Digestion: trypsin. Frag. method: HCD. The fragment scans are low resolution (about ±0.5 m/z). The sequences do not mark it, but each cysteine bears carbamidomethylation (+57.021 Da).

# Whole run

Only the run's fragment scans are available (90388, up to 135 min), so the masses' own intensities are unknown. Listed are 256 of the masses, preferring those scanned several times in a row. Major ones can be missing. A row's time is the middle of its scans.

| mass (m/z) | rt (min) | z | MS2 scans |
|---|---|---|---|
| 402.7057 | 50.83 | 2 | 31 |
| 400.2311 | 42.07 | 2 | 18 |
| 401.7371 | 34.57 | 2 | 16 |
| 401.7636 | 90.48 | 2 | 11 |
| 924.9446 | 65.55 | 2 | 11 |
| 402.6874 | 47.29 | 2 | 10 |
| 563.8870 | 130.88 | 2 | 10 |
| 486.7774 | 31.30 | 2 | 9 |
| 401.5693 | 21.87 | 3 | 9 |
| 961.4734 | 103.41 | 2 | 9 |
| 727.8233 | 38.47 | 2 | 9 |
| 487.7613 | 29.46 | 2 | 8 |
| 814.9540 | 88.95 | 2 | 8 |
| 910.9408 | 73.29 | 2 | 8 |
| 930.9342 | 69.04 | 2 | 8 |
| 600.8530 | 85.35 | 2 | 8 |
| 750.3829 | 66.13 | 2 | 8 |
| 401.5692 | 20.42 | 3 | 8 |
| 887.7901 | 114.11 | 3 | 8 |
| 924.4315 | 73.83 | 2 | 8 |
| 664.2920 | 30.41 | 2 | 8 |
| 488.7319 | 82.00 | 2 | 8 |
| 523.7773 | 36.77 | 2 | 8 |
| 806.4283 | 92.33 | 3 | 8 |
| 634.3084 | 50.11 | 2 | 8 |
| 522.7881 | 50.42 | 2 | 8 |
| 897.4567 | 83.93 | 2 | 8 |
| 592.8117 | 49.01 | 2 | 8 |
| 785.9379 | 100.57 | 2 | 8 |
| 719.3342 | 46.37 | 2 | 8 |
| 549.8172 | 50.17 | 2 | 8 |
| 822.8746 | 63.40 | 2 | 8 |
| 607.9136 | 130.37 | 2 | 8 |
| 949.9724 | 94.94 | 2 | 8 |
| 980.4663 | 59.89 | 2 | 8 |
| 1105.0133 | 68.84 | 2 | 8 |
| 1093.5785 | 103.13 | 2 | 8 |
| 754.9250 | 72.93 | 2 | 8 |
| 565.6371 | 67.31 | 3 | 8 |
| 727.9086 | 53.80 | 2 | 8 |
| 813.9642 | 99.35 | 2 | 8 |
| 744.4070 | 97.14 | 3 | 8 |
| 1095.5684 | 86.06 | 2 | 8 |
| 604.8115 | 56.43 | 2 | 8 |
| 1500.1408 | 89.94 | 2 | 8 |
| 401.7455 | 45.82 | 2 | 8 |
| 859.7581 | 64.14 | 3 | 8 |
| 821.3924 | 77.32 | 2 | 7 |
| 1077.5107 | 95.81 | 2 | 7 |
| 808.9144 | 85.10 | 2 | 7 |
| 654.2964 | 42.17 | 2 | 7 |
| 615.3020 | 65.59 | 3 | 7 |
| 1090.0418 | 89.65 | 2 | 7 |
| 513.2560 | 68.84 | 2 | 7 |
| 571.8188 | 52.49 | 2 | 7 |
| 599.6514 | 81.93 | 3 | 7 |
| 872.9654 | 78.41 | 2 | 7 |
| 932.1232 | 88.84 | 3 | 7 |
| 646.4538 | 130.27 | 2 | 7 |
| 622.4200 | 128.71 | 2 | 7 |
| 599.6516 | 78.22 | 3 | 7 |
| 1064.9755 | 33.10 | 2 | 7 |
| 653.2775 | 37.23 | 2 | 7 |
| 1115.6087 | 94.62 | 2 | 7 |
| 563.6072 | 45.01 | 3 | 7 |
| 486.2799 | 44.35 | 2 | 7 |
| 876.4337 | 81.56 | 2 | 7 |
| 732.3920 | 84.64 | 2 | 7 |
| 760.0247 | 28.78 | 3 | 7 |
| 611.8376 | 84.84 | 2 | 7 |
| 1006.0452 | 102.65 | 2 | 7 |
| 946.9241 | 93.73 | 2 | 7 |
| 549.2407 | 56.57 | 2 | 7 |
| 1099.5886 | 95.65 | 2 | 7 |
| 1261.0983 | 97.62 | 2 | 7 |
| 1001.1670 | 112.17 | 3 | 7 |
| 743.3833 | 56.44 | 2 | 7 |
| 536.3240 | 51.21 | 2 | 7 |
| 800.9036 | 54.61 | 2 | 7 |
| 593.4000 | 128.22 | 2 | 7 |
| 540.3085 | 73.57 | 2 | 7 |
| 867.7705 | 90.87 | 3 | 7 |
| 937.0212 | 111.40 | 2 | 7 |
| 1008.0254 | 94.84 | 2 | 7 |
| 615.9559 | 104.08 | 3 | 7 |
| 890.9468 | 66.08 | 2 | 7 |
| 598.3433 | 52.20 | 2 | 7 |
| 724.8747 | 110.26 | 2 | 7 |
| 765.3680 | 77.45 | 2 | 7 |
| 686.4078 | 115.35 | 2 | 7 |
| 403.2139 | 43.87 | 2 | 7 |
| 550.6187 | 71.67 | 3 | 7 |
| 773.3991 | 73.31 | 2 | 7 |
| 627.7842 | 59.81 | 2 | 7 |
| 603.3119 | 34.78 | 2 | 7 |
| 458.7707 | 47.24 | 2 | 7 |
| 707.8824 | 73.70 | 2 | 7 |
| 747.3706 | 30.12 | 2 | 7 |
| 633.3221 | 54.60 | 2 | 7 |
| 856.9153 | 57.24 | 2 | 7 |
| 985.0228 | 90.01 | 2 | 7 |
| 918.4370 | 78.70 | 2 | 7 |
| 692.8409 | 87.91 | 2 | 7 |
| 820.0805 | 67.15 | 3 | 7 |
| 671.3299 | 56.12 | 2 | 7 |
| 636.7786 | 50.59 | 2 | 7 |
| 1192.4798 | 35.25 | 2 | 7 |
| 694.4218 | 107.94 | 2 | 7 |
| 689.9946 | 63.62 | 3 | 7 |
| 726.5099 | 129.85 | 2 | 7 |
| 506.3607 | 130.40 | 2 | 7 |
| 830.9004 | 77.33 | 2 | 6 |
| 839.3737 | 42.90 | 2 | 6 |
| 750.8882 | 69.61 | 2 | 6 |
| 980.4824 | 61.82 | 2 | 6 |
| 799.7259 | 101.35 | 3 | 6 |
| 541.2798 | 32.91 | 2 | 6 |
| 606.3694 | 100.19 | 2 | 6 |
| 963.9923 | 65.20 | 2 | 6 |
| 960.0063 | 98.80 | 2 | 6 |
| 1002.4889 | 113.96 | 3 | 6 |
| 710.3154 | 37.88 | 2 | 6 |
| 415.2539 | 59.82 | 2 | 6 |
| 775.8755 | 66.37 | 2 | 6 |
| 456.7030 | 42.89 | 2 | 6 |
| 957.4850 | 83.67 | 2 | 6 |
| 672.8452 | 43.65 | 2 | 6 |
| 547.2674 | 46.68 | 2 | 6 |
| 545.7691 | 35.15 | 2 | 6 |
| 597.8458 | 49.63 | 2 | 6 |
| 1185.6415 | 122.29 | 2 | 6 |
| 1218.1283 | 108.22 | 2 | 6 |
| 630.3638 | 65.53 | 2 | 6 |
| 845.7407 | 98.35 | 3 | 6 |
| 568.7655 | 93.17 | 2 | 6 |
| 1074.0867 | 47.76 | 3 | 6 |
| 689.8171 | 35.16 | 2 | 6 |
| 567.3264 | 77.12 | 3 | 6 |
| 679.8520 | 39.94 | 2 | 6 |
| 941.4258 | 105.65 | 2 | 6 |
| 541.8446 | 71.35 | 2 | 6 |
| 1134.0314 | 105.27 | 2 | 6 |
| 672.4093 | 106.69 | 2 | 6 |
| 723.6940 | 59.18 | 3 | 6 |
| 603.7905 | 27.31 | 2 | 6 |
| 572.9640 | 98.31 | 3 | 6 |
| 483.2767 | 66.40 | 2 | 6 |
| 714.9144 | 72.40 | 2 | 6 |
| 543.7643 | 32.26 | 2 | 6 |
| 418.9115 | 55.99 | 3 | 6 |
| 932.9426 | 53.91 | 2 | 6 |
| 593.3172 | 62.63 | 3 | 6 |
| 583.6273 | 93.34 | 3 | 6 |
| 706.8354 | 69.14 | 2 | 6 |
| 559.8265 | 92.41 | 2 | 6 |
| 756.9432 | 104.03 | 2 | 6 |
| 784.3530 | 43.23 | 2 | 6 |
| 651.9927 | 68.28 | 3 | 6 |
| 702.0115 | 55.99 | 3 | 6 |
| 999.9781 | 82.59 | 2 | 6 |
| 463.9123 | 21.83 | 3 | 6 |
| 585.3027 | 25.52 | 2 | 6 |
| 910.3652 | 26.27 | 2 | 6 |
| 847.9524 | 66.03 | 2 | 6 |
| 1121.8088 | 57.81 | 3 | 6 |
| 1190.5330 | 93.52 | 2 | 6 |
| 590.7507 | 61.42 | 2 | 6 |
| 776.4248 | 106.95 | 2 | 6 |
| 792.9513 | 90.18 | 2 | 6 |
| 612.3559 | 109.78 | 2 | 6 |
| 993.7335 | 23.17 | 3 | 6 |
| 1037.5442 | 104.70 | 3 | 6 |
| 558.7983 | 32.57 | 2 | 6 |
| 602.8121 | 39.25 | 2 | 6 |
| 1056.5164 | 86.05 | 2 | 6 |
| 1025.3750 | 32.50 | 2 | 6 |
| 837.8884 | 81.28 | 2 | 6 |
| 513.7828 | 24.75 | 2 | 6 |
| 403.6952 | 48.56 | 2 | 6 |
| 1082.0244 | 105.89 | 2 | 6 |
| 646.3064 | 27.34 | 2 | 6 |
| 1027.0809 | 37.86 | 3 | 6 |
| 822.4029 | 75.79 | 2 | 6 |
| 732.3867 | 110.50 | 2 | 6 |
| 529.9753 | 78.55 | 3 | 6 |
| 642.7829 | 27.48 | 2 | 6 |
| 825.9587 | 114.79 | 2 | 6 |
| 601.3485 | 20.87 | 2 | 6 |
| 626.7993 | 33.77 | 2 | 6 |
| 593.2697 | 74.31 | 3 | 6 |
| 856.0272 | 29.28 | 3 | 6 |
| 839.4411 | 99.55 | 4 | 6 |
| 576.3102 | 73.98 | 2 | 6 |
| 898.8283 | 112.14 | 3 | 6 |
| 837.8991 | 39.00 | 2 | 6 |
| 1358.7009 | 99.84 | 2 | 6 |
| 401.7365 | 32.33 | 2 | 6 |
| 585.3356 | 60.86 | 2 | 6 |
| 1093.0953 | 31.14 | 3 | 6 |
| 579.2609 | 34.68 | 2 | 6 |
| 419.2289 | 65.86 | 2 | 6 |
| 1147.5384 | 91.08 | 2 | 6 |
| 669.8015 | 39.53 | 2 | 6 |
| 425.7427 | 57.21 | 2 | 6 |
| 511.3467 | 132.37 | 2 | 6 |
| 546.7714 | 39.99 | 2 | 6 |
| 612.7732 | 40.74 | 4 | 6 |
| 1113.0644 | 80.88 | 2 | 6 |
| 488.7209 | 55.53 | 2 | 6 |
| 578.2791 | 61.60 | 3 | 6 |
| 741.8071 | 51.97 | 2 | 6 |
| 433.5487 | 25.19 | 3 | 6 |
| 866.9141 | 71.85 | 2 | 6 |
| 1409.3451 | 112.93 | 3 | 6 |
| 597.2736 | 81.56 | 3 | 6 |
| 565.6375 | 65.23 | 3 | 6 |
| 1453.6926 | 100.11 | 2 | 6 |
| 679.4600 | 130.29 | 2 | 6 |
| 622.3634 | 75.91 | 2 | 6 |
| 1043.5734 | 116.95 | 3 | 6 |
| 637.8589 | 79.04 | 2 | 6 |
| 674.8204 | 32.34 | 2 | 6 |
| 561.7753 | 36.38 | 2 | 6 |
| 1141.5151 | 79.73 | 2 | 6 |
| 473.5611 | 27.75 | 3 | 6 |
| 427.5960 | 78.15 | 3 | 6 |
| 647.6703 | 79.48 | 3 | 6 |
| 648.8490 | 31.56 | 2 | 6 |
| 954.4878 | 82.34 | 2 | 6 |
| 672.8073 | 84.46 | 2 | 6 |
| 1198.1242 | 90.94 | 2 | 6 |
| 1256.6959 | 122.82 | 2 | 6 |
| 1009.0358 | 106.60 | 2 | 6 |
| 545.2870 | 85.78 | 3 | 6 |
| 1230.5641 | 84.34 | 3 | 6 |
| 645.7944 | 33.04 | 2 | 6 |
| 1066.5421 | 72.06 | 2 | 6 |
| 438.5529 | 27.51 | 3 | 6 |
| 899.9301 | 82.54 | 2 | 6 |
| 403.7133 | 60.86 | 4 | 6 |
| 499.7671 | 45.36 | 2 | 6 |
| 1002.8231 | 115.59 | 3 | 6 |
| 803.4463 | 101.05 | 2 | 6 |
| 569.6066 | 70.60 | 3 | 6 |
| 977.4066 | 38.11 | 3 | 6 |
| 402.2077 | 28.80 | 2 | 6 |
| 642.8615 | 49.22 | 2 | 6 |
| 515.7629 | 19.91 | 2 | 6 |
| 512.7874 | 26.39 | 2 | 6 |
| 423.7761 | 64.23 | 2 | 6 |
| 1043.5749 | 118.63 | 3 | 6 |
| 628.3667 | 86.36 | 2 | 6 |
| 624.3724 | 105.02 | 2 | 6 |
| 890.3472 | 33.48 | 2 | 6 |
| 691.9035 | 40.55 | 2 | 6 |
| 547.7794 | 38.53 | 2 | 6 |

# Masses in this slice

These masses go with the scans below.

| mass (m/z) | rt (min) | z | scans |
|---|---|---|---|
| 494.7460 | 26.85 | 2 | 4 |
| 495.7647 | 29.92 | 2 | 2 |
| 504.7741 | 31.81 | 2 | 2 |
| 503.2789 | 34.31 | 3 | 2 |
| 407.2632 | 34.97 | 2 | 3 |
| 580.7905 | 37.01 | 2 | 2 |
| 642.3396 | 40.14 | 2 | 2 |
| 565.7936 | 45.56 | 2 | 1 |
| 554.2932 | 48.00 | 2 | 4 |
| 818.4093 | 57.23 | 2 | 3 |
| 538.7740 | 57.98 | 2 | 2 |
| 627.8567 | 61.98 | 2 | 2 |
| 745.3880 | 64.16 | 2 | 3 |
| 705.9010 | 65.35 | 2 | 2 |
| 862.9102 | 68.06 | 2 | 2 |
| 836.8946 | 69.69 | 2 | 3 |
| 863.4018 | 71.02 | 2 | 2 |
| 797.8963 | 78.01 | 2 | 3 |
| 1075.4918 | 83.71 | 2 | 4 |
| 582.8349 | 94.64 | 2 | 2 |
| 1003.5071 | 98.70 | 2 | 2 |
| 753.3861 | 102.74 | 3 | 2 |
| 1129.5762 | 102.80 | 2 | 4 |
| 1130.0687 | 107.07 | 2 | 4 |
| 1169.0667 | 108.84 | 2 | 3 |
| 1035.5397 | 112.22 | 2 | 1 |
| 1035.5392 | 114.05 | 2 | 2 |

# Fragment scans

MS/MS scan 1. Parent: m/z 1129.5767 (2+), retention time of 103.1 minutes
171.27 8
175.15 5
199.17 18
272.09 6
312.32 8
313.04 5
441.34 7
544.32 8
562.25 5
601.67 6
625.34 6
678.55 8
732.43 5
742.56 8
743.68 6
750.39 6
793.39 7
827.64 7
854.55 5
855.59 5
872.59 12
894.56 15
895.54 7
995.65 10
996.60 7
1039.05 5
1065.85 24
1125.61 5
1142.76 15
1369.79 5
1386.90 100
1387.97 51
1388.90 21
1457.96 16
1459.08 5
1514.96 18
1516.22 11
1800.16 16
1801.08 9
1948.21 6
Peak assignments: y(12) = 1386.90, y(12)+i = 1387.97, y(14) = 1514.96, b(2) = 199.17, y(13) = 1457.96, y(18) = 1800.16, y(10) = 1142.76, y(8) = 894.56, b(10) = 872.59, y(9) = 995.65, y(18)+i = 1801.08, a(2) = 171.27, b(3) = 312.32, y(6) = 678.55, b(4)-H2O = 441.34, y(8)+i = 895.54, y(9)+i = 996.60, y(7) = 793.39, y(10)-NH3 = 1125.61, y(12)-NH3 = 1369.79, y(1) = 175.15, b(10)-NH3 = 855.59, y(13)+i = 1459.08, b(10)-H2O = 854.55
Peptide call: VVIFGGGNGAPFFTTDTTSTLR
Estimated confidence: secure, 99%

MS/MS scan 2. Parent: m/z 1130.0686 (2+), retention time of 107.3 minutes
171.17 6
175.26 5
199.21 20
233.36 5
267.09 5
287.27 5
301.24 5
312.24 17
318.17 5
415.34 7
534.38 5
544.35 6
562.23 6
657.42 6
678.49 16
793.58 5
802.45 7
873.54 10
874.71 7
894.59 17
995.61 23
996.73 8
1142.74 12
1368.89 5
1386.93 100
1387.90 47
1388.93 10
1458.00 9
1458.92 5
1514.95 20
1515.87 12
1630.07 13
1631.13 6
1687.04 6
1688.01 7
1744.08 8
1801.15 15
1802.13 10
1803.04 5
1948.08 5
Against scan 1, this peptide measures about 0.98 Da heavier. Shared peaks include that scan's y(6), y(7), y(8), y(9), y(10), y(12), y(13) and y(14).
Peak assignments: y(12) = 1386.93, y(12)+i = 1387.90, y(9) = 995.61, b(2) = 199.21, y(14) = 1514.95, b(3) = 312.24, y(8) = 894.59, y(6) = 678.49, y(18) = 1801.15, y(15) = 1630.07, y(10) = 1142.74, y(14)+i = 1515.87, y(18)+i = 1802.13, b(10) = 873.54, y(13) = 1458.00, y(9)+i = 996.73, y(17) = 1744.08, b(9) = 802.45, a(2) = 171.17, y(16) = 1687.04, y(15)+i = 1631.13, y(1) = 175.26, y(13)+i = 1458.92, y(19) = 1948.08, y(7) = 793.58, y(12)-H2O = 1368.89
Peptide call: VVIFGGGN(+0.98)GAPFFTTDTTSTLR
Estimated confidence: probable, 95%

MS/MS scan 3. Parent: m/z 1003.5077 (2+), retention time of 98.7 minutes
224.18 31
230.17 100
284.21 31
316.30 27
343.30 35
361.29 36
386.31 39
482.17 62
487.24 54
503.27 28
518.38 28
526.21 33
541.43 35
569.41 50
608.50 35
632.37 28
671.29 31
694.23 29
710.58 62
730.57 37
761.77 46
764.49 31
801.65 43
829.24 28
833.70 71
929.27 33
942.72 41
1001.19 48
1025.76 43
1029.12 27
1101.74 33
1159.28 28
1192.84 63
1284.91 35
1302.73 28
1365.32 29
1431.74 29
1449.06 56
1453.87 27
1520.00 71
Peak assignments: b(2) = 230.17, y(13) = 1520.00, y(10) = 1192.84, y(12) = 1449.06, b(4) = 487.24, y(7) = 801.65, y(6) = 730.57, b(5)-NH3 = 541.43, y(4) = 518.38
Peptide call: TQEQAQQEYVALVEELK
Estimated confidence: probable, 90%

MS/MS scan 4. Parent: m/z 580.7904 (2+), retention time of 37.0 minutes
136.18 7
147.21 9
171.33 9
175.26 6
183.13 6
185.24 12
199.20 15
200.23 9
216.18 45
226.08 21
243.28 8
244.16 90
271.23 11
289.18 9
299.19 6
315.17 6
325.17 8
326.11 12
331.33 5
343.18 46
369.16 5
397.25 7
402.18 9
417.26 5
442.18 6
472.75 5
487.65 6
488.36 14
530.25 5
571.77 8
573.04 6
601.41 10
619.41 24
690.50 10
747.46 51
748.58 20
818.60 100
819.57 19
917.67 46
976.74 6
Peak assignments: y(9) = 818.60, b(2) = 244.16, y(8) = 747.46, y(10) = 917.67, b(3) = 343.18, a(2) = 216.18, y(6) = 619.41, b(2)-H2O = 226.08, y(8)+i = 748.58, y(9)+i = 819.57, y(5) = 488.36, b(3)-NH3 = 326.11, y(3)-H2O = 271.23, y(6)-H2O = 601.41, y(7) = 690.50, y(3) = 289.18, y(1) = 147.21, p-H2O^2 = 571.77, b(3)-H2O = 325.17, b(4)-NH3 = 397.25, a(3) = 315.17, y(4) = 417.26
Peptide call: NEVAGAMAQAAK
Estimated confidence: secure, 99%

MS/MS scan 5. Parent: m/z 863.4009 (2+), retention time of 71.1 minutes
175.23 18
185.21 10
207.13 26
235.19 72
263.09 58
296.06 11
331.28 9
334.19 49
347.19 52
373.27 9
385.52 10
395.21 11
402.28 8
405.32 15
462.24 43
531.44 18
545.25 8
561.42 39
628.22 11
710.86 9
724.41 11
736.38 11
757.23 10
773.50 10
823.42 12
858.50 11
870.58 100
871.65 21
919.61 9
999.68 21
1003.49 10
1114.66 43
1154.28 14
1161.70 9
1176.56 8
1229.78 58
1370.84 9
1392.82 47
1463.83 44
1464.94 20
Peak assignments: y(8) = 870.58, a(2) = 235.19, y(11) = 1229.78, b(2) = 263.09, y(3) = 347.19, b(3) = 334.19, y(12) = 1392.82, y(13) = 1463.83, y(4) = 462.24, y(10) = 1114.66, y(5) = 561.42, y(9) = 999.68, y(8)+i = 871.65, y(13)+i = 1464.94, y(1) = 175.23, y(7) = 773.50
Peptide call: VYAYDDEPLVVN(+0.98)GDR
Estimated confidence: secure, 99%

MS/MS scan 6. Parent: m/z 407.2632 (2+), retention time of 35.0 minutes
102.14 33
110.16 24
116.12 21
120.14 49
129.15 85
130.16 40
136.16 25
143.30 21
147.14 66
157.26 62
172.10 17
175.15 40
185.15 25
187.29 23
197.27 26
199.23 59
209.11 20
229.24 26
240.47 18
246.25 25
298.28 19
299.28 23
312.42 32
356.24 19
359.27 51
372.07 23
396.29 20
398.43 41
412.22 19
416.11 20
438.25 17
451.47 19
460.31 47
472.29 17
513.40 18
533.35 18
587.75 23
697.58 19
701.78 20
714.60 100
Peak assignments: y(7) = 714.60, a(2) = 129.15, y(1) = 147.14, b(2) = 157.26, y(3) = 359.27, p-H2O^2 = 398.43, y(2)-NH3 = 229.24, y(2) = 246.25, b(5)-NH3 = 438.25, y(4) = 472.29
Peptide call: VGNAILVK
Estimated confidence: secure, 99%

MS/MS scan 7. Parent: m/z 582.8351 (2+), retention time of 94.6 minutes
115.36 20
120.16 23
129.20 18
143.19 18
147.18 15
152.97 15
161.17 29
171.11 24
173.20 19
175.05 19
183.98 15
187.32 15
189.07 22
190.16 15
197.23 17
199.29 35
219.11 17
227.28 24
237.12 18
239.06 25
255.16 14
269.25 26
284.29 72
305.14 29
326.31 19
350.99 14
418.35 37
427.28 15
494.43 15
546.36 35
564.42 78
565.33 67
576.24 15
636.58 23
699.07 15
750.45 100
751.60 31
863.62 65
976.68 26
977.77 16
Peak assignments: y(7) = 750.45, b(3)-H2O = 284.29, y(8) = 863.62, y(4) = 418.35, y(7)+i = 751.60, y(3) = 305.14, a(2) = 161.17, y(9) = 976.68, b(2)-H2O = 171.11, imm F = 120.16, y(6) = 636.58, b(2) = 189.07, y(1)-H2O = 129.20, y(9)+i = 977.77, y(1) = 147.18
Peptide call: STLLNAFLGTK
Estimated confidence: secure, 99%

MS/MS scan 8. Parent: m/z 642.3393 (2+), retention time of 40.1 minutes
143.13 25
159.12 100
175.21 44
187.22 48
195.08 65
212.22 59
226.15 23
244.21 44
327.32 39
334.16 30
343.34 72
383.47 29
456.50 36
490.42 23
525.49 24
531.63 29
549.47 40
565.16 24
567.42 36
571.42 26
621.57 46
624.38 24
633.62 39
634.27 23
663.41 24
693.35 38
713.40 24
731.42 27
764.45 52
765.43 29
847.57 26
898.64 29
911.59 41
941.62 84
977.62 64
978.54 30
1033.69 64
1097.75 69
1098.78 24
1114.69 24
Peak assignments: b(8) = 941.62, y(3) = 343.34, y(1) = 175.21, p-H2O^2 = 633.62, y(5) = 571.42, b(6) = 713.40, p-NH3^2 = 634.27
Peptide call: ERVNVDLDAPR
Estimated confidence: probable, 90%

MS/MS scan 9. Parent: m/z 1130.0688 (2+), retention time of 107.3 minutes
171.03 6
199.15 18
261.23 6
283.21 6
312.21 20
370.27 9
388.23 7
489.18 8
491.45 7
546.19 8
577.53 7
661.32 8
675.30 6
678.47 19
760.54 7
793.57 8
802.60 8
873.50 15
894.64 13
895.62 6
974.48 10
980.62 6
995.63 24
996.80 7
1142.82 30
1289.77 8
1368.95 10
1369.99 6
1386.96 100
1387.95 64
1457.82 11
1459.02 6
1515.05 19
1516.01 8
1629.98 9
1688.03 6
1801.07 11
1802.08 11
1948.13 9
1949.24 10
Same precursor as scan 2 and at about the same time. The peaks in common include scan 2's y(9), y(10), y(12), y(13), y(14), y(15), y(18) and y(19).
Peak assignments: y(12) = 1386.96, y(12)+i = 1387.95, y(10) = 1142.82, y(9) = 995.63, b(3) = 312.21, y(14) = 1515.05, y(6) = 678.47, b(2) = 199.15, b(10) = 873.50, y(8) = 894.64, y(13) = 1457.82, y(18) = 1801.07, y(18)+i = 1802.08, y(19)+i = 1949.24, y(19)^2 = 974.48, y(12)-H2O = 1368.95, y(19) = 1948.13, y(15) = 1629.98, y(6)-NH3 = 661.32, y(7) = 793.57, y(11) = 1289.77, b(9) = 802.60, y(14)+i = 1516.01, y(9)+i = 996.80, y(5) = 577.53, y(13)+i = 1459.02, y(12)-H2O+i = 1369.99, y(8)+i = 895.62
Peptide call: VVIFGGGN(+0.98)GAPFFTTDTTSTLR
Estimated confidence: probable, 95%

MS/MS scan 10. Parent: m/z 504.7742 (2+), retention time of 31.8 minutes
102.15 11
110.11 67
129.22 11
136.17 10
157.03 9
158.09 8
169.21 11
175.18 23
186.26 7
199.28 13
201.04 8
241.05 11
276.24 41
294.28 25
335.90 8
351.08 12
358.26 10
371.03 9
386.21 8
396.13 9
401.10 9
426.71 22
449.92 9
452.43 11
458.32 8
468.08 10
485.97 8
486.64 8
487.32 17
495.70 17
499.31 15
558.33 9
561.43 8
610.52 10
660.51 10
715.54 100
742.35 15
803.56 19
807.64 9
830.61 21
Peak assignments: y(6) = 715.54, imm H = 110.11, b(3)-H2O = 276.24, b(3) = 294.28, y(1) = 175.18, y(7)^2 = 426.71, y(4) = 487.32, p-H2O^2 = 495.70, a(2) = 129.22, y(6)^2 = 358.26, b(2) = 157.03
Peptide call: GVHPMQALR
Estimated confidence: secure, 98%

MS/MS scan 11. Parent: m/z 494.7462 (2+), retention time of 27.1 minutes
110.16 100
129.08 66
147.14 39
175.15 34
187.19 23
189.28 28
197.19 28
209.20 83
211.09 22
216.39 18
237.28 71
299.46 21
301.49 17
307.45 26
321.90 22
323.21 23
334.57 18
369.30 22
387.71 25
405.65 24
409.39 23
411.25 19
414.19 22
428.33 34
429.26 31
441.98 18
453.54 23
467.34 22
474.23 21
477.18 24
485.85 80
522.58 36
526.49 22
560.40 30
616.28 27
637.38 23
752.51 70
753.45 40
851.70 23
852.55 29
Peak assignments: a(2) = 209.20, p-H2O^2 = 485.85, b(2) = 237.28, y(6) = 752.51, y(6)+i = 753.45, y(4) = 522.58, y(1) = 175.15, y(3) = 409.39, y(7) = 851.70, y(5) = 637.38, b(4) = 467.34
Peptide call: HVDDIYAR
Estimated confidence: secure, 99%

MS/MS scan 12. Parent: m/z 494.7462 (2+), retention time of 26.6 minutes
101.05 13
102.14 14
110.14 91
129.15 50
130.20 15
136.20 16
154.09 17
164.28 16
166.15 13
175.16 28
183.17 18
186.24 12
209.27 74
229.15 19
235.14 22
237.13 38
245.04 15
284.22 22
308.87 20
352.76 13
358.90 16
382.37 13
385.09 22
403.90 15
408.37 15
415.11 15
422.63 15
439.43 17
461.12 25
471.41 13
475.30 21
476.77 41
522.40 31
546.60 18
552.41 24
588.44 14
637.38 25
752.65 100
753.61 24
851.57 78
Same precursor as scan 11. Shared peaks include scan 11's b(2), y(1), y(4), y(5), y(6) and y(7).
Peak assignments: y(6) = 752.65, y(7) = 851.57, a(2) = 209.27, b(2) = 237.13, y(4) = 522.40, y(1) = 175.16, y(5) = 637.38, y(6)+i = 753.61, y(2)-NH3 = 229.15, imm Y = 136.20
Peptide call: HVDDIYAR
Estimated confidence: secure, 99%

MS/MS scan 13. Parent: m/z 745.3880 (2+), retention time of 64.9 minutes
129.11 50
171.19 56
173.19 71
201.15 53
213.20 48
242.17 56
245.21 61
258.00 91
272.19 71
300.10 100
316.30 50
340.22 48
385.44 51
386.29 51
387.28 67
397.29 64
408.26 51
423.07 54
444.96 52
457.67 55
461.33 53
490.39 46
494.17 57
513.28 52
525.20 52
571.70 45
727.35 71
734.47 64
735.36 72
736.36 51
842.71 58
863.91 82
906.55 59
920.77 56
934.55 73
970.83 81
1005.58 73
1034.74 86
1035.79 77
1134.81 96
Peak assignments: y(10) = 1034.74, y(6) = 734.47, y(8) = 906.55, b(6) = 513.28, b(4) = 385.44
Peptide call: IAEAAGATAVM(+15.99)ALER
Estimated confidence: probable, 90%

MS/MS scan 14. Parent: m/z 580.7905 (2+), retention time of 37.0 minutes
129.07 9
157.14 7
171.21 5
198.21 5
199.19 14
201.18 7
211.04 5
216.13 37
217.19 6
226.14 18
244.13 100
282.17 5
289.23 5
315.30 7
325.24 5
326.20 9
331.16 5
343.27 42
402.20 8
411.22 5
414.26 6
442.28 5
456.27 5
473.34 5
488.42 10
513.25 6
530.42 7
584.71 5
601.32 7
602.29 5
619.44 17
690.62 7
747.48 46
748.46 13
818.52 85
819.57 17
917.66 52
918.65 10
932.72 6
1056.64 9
Same precursor as scan 4 and at about the same time. The peaks in common include that scan's b(2), b(3), y(3), y(5), y(6), y(8), y(9) and y(10).
Peak assignments: b(2) = 244.13, y(9) = 818.52, y(10) = 917.66, y(8) = 747.48, b(3) = 343.27, a(2) = 216.13, b(2)-H2O = 226.14, y(6) = 619.44, y(9)+i = 819.57, y(8)+i = 748.46, y(5) = 488.42, y(10)+i = 918.65, y(1)-H2O = 129.07, b(3)-NH3 = 326.20, y(6)-H2O = 601.32, y(2)-NH3 = 201.18, a(3) = 315.30, b(4) = 414.26, b(3)-H2O = 325.24, y(3) = 289.23
Peptide call: NEVAGAMAQAAK
Estimated confidence: secure, 99%

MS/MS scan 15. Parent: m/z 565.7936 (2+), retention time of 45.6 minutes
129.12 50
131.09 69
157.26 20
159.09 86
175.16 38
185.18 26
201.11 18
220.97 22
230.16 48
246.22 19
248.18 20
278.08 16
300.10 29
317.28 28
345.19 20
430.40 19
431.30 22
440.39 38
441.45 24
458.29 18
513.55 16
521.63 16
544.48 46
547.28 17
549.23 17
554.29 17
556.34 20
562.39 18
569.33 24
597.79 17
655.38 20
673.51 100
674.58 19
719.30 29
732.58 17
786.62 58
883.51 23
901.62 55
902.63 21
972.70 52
Peak assignments: y(6) = 673.51, b(2) = 159.09, a(2) = 131.09, y(7) = 786.62, y(8) = 901.62, y(9) = 972.70, b(3) = 230.16, y(5) = 544.48, y(1) = 175.16, y(3) = 317.28, b(6)-H2O = 569.33, y(8)-H2O = 883.51, y(4) = 431.30, y(8)+i = 902.63, y(6)-H2O = 655.38, y(1)-H2O = 157.26, b(4) = 345.19, y(2) = 246.22, y(6)+i = 674.58, b(5) = 458.29
Peptide call: SAADLELNAAR
Estimated confidence: secure, 99%

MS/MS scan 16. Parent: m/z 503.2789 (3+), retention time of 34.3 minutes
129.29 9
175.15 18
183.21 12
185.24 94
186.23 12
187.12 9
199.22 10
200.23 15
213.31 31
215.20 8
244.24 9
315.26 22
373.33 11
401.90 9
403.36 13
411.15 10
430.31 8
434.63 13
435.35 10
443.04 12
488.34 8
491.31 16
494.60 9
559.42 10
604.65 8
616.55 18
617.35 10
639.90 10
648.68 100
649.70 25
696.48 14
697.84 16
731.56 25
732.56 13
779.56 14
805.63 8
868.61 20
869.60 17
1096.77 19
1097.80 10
Peak assignments: y(11)^2 = 648.68, a(2) = 185.24, b(2) = 213.31, y(6) = 731.56, y(7) = 868.61, y(9) = 1096.77, y(5) = 616.55, y(1) = 175.15, y(8)^2 = 491.31, y(6)+i = 732.56, y(3) = 373.33, b(10)-H2O^2 = 559.42, y(5)+i = 617.35, y(9)+i = 1097.80, y(4) = 488.34
Peptide call: LVAQDIHDKDVVR
Estimated confidence: secure, 99%

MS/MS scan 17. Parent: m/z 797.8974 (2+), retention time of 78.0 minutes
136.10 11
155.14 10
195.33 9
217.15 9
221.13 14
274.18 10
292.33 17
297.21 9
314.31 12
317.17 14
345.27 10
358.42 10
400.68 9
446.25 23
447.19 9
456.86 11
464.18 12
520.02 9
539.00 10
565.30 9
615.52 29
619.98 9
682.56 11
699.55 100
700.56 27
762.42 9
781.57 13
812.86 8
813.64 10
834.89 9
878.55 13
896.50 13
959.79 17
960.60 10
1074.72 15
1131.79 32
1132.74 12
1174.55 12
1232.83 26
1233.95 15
Peak assignments: y(6) = 699.55, y(10) = 1131.79, y(6)+i = 700.56, y(11) = 1232.83, y(8) = 959.79, b(3) = 292.33, y(11)+i = 1233.95, y(9) = 1074.72, b(9)-H2O = 878.55, b(9) = 896.50, y(10)+i = 1132.74, y(6)-NH3 = 682.56, b(4)-H2O = 345.27, y(8)+i = 960.60
Peptide call: FGSATGDFIPLQGER
Estimated confidence: secure, 99%

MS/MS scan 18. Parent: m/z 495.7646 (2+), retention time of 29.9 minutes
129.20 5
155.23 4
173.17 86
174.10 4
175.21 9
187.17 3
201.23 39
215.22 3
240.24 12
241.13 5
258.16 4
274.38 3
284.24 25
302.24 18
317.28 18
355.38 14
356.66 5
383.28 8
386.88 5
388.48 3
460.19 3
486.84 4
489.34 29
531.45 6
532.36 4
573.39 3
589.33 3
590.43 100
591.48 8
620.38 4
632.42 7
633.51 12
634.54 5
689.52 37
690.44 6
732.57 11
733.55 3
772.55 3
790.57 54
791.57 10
Peak assignments: y(6) = 590.43, a(2) = 173.17, y(8) = 790.57, b(2) = 201.23, y(7) = 689.52, y(5) = 489.34, b(3)-H2O = 284.24, b(3) = 302.24, y(3) = 317.28, y(8)+i = 791.57, y(1) = 175.21, b(4)-H2O = 383.28, y(6)+i = 591.48, y(7)+i = 690.44, a(6) = 531.45, p-H2O^2 = 486.84, y(8)-H2O = 772.55, a(3) = 274.38, y(6)-NH3 = 573.39
Peptide call: SLTVTGDAAR
Estimated confidence: secure, 99%

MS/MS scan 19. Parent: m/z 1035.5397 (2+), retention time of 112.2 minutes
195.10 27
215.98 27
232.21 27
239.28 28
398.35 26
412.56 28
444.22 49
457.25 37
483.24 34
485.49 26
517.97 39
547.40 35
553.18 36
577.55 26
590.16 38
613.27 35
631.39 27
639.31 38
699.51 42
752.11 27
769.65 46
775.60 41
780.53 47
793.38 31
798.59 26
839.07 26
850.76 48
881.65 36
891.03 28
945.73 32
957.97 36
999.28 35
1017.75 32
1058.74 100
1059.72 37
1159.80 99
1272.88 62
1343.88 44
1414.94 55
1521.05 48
Peak assignments: y(10) = 1058.74, y(11) = 1159.80, y(12) = 1272.88, y(14) = 1414.94, b(8)-H2O = 780.53, y(13) = 1343.88, y(7) = 775.60, y(10)+i = 1059.72, y(5) = 547.40, b(4)-H2O = 412.56, y(2) = 232.21, b(8) = 798.59
Peptide call: VNDTLLAALTPADLDLSDGR
Estimated confidence: probable, 90%

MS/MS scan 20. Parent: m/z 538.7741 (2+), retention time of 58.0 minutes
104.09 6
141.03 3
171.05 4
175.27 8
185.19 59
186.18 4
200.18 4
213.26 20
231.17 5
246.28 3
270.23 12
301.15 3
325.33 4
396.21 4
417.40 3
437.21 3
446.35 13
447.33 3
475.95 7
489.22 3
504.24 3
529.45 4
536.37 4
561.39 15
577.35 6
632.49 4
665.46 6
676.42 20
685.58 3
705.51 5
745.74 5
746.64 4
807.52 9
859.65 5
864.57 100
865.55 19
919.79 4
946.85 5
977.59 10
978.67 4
Peak assignments: y(8) = 864.57, a(2) = 185.19, b(2) = 213.26, y(6) = 676.42, y(8)+i = 865.55, y(5) = 561.39, y(4) = 446.35, b(3) = 270.23, y(9) = 977.59, y(7) = 807.52, y(1) = 175.27, imm M = 104.09, y(9)+i = 978.67, y(4)+i = 447.33
Peptide call: VLGMDDASIR
Estimated confidence: secure, 99%

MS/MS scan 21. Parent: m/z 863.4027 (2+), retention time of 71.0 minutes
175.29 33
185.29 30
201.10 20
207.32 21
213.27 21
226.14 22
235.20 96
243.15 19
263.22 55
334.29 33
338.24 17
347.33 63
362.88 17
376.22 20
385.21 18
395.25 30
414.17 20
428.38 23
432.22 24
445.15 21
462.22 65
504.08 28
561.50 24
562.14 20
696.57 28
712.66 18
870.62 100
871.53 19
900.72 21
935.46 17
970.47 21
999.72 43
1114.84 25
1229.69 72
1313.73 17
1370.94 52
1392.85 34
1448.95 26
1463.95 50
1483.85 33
Same precursor as scan 5 and at about the same time. Recurring here: that scan's y(4), y(5), y(8), y(9), y(10), y(11), y(12) and y(13).
Peak assignments: y(8) = 870.62, a(2) = 235.20, y(11) = 1229.69, y(4) = 462.22, y(3) = 347.33, b(2) = 263.22, y(13) = 1463.95, y(9) = 999.72, y(12) = 1392.85, y(1) = 175.29, b(3) = 334.29, y(10) = 1114.84, y(5) = 561.50, y(8)+i = 871.53, b(8)-H2O = 935.46
Peptide call: VYAYDDEPLVVN(+0.98)GDR
Estimated confidence: secure, 98%

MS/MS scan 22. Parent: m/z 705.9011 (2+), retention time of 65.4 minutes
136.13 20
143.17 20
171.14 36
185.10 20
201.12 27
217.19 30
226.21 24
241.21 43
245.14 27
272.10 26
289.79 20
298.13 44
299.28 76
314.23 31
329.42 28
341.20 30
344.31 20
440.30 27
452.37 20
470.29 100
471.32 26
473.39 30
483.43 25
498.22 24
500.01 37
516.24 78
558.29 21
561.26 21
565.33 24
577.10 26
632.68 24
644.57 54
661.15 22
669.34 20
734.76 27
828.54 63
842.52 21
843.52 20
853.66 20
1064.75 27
Peak assignments: b(5) = 470.29, y(5) = 516.24, y(8) = 828.54, y(6) = 644.57, b(3) = 298.13, b(2) = 241.21, y(10)^2 = 500.01, b(5)+i = 471.32, y(12)-H2O^2 = 577.10, y(5)-H2O = 498.22, b(6)-H2O = 565.33, b(5)-H2O = 452.37
Peptide call: (+27.99)-IVGDGIAIKPTGNK
Estimated confidence: probable, 85%

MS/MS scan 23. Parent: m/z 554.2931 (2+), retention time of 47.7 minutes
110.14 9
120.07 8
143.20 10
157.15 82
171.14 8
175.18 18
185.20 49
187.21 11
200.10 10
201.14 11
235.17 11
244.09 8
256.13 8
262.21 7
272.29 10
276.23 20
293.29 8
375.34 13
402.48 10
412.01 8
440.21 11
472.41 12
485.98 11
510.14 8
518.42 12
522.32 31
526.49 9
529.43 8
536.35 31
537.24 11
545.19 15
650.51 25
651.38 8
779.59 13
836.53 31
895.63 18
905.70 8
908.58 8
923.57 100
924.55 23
Peak assignments: y(8) = 923.57, a(2) = 157.15, b(2) = 185.20, y(4) = 522.32, y(7) = 836.53, y(5) = 650.51, y(8)+i = 924.55, y(2) = 276.23, y(1) = 175.18, p-H2O^2 = 545.19, y(3) = 375.34, y(6) = 779.59, b(5)-H2O = 440.21, b(3) = 272.29, y(5)+i = 651.38, imm F = 120.07, y(9)-H2O^2 = 510.14
Peptide call: ALSGEQFVTR
Estimated confidence: secure, 99%

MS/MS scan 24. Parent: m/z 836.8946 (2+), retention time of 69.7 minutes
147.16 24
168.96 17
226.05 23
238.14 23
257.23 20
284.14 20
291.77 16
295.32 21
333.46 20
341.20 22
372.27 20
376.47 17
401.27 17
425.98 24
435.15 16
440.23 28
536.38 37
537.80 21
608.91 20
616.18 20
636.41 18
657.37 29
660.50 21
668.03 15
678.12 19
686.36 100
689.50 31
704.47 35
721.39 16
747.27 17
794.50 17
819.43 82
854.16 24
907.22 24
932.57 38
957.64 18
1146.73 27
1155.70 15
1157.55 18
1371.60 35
Peak assignments: y(12)^2 = 686.36, y(7) = 819.43, y(8) = 932.57, y(6) = 704.47, y(12) = 1371.60, y(10) = 1146.73, y(1) = 147.16, b(3)-H2O = 284.14, y(2) = 333.46
Peptide call: ETAPQDVIDGQDAWK
Estimated confidence: secure, 99%

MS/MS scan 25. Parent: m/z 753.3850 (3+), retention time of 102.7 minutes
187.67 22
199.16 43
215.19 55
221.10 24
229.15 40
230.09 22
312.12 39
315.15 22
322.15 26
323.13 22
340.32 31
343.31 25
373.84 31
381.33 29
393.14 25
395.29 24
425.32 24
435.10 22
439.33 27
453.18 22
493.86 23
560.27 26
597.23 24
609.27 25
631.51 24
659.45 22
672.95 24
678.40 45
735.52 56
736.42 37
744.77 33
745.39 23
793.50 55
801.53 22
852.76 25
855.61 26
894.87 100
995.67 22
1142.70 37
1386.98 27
Same neutral mass as scan 1, in a different charge state and at about the same time. Shared peaks include that scan's b(2), b(3), y(6), y(7), y(8), y(9), y(10) and y(12).
Peak assignments: y(8) = 894.87, y(7) = 793.50, y(6) = 678.40, b(2) = 199.16, b(3) = 312.12, y(10) = 1142.70, y(12) = 1386.98, y(5)-NH3 = 560.27, b(10)-NH3 = 855.61, y(9) = 995.67, b(9) = 801.53
Peptide call: VVIFGGGNGAPFFTTDTTSTLR
Estimated confidence: probable, 90%

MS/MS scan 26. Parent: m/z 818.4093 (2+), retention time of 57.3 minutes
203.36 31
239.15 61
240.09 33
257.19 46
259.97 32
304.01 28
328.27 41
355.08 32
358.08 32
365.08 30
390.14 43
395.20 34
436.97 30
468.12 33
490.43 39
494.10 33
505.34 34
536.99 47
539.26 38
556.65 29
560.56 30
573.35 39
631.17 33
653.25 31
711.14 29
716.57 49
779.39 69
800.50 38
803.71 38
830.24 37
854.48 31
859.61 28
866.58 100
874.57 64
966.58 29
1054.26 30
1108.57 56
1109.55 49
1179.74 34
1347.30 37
Peak assignments: y(10) = 874.57, b(3)-H2O = 239.15, y(12) = 1108.57, y(12)+i = 1109.55, y(8) = 716.57, b(3) = 257.19, y(9) = 803.71, y(13) = 1179.74
Peptide call: QAGLSASM(+15.99)ASGGSLLGGR
Estimated confidence: probable, 90%

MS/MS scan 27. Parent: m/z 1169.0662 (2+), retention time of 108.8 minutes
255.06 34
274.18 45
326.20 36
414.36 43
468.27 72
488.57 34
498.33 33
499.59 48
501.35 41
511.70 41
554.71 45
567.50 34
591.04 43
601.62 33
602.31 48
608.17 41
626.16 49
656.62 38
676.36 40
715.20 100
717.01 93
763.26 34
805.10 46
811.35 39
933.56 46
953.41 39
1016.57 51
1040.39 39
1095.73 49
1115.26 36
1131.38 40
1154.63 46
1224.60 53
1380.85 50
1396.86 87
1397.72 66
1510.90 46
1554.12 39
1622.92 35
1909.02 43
Peak assignments: b(7) = 715.20, y(13) = 1396.86, y(13)+i = 1397.72, y(11) = 1224.60, b(6) = 602.31, b(8)-NH3 = 811.35, y(15) = 1622.92
Peptide call: SGDQDVLLLGDFNAYGAEDPIK
Estimated confidence: uncertain, 60%

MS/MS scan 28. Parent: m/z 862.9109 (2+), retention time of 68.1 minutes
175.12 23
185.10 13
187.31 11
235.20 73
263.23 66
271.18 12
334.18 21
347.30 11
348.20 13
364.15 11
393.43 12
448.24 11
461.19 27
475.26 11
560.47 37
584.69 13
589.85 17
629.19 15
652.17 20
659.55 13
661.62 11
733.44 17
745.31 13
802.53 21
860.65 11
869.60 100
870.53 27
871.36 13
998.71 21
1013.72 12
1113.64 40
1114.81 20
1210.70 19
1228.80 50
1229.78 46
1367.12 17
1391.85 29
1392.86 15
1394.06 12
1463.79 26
Relative to scan 5, this peptide measures about 0.98 Da lighter. Shared peaks include scan 5's b(2), b(3), y(1) and y(3).
Peak assignments: y(8) = 869.60, a(2) = 235.20, b(2) = 263.23, y(11) = 1228.80, y(11)+i = 1229.78, y(10) = 1113.64, y(5) = 560.47, y(12) = 1391.85, y(4) = 461.19, y(8)+i = 870.53, y(1) = 175.12, b(3) = 334.18, y(9) = 998.71, y(10)+i = 1114.81, y(11)-H2O = 1210.70, y(12)+i = 1392.86, y(6) = 659.55, y(3) = 347.30
Peptide call: VYAYDDEPLVVNGDR
Estimated confidence: secure, 99%

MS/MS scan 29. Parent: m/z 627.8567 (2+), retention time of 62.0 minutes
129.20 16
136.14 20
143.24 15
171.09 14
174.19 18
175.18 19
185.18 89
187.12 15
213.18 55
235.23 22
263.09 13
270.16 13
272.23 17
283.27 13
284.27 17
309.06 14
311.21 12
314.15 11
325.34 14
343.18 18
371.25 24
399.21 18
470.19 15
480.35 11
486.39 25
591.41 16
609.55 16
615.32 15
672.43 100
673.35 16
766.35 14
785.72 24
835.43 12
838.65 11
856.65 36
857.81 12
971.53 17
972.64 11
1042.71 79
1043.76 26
Peak assignments: y(6) = 672.43, a(2) = 185.18, y(10) = 1042.71, b(2) = 213.18, y(8) = 856.65, y(10)+i = 1043.76, y(4) = 486.39, a(4) or y(3)-H2O = 371.25, y(7) = 785.72, y(1) = 175.18, b(4) = 399.21, b(3) = 284.27, y(9) = 971.53, y(6)+i = 673.35, y(5) = 615.32, b(5) = 470.19, y(8)+i = 857.81, y(9)+i = 972.64
Peptide call: VIADALGEPITR
Estimated confidence: secure, 99%

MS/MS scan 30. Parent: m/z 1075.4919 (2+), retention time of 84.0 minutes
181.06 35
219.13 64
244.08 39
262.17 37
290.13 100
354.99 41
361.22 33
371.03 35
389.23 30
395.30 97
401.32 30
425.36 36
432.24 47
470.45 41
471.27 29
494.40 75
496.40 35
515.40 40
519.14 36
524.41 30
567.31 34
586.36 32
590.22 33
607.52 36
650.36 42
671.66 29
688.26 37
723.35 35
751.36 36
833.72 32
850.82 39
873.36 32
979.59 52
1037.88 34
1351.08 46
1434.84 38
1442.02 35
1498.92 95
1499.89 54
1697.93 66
Peak assignments: b(3) = 290.13, y(3) = 395.30, y(13) = 1498.92, y(4) = 494.40, y(15) = 1697.93, b(2) = 219.13, y(13)+i = 1499.89, y(8) = 979.59, y(7) = 850.82, a(3) = 262.17, y(5) = 607.52, y(12) = 1442.02, b(5) = 524.41
Peptide call: AM(+15.99)AYAQGADYLEQDLVM(+15.99)TK
Estimated confidence: secure, 99%

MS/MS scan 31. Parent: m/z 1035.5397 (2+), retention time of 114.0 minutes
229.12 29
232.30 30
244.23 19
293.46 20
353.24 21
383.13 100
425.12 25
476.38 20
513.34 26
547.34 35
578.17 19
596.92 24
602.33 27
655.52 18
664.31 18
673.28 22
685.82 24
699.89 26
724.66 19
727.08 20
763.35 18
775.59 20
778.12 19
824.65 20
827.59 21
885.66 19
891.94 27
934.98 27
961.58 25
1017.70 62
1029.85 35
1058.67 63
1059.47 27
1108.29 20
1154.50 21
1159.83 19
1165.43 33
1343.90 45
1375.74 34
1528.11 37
The same precursor as scan 19, but 2 min later. Shared peaks include scan 19's y(2), y(5), y(7), y(10), y(11) and y(13).
Peak assignments: y(10) = 1058.67, y(13) = 1343.90, y(15) = 1528.11, y(5) = 547.34, y(2) = 232.30, y(9) = 961.58, y(7) = 775.59, y(11) = 1159.83
Peptide call: VNDTLLAALTPADLDLSDGR
Estimated confidence: probable, 90%

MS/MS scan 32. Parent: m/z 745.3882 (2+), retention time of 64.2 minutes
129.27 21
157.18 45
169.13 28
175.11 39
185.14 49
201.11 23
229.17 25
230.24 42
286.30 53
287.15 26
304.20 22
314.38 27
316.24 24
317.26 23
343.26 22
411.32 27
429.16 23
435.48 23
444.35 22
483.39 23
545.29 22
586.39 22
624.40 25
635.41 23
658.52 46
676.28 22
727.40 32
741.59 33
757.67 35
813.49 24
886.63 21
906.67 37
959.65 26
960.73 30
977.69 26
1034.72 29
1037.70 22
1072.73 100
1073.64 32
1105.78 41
Peak assignments: a(3) = 286.30, b(2) = 185.14, a(2) or y(1)-H2O = 157.18, y(11) = 1105.78, y(1) = 175.11, y(8) = 906.67, y(9)-NH3 = 960.73, y(10) = 1034.72, b(3) = 314.38, y(9)-H2O = 959.65, y(9) = 977.69, y(5) = 635.41, y(2) = 304.20
Peptide call: IAEAAGATAVM(+15.99)ALER
Estimated confidence: secure, 99%

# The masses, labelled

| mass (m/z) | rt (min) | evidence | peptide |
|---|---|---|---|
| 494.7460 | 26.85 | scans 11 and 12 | HVDDIYAR |
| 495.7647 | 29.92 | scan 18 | SLTVTGDAAR |
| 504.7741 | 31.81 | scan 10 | GVHPMQALR |
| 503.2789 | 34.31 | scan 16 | LVAQDIHDKDVVR |
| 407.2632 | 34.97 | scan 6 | VGNAILVK |
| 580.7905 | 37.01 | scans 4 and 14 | NEVAGAMAQAAK |
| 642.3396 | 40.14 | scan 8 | ERVNVDLDAPR |
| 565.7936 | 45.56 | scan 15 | SAADLELNAAR |
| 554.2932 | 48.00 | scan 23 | ALSGEQFVTR |
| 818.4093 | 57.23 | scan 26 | QAGLSASM(+15.99)ASGGSLLGGR |
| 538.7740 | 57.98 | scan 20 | VLGMDDASIR |
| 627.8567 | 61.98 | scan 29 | VIADALGEPITR |
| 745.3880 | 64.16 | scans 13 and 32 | IAEAAGATAVM(+15.99)ALER |
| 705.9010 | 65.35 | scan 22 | (+27.99)-IVGDGIAIKPTGNK |
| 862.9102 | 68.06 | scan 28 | VYAYDDEPLVVNGDR |
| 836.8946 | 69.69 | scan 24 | ETAPQDVIDGQDAWK |
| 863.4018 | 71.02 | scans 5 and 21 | VYAYDDEPLVVN(+0.98)GDR |
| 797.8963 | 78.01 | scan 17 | FGSATGDFIPLQGER |
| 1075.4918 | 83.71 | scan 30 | AM(+15.99)AYAQGADYLEQDLVM(+15.99)TK |
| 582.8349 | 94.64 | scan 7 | STLLNAFLGTK |
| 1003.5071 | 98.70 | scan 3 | TQEQAQQEYVALVEELK |
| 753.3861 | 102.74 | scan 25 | VVIFGGGNGAPFFTTDTTSTLR |
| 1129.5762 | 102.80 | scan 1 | VVIFGGGNGAPFFTTDTTSTLR |
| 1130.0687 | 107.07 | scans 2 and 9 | VVIFGGGN(+0.98)GAPFFTTDTTSTLR |
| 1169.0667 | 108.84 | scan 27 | SGDQDVLLLGDFNAYGAEDPIK (uncertain) |
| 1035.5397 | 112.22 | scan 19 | VNDTLLAALTPADLDLSDGR |
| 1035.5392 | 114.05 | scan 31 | VNDTLLAALTPADLDLSDGR |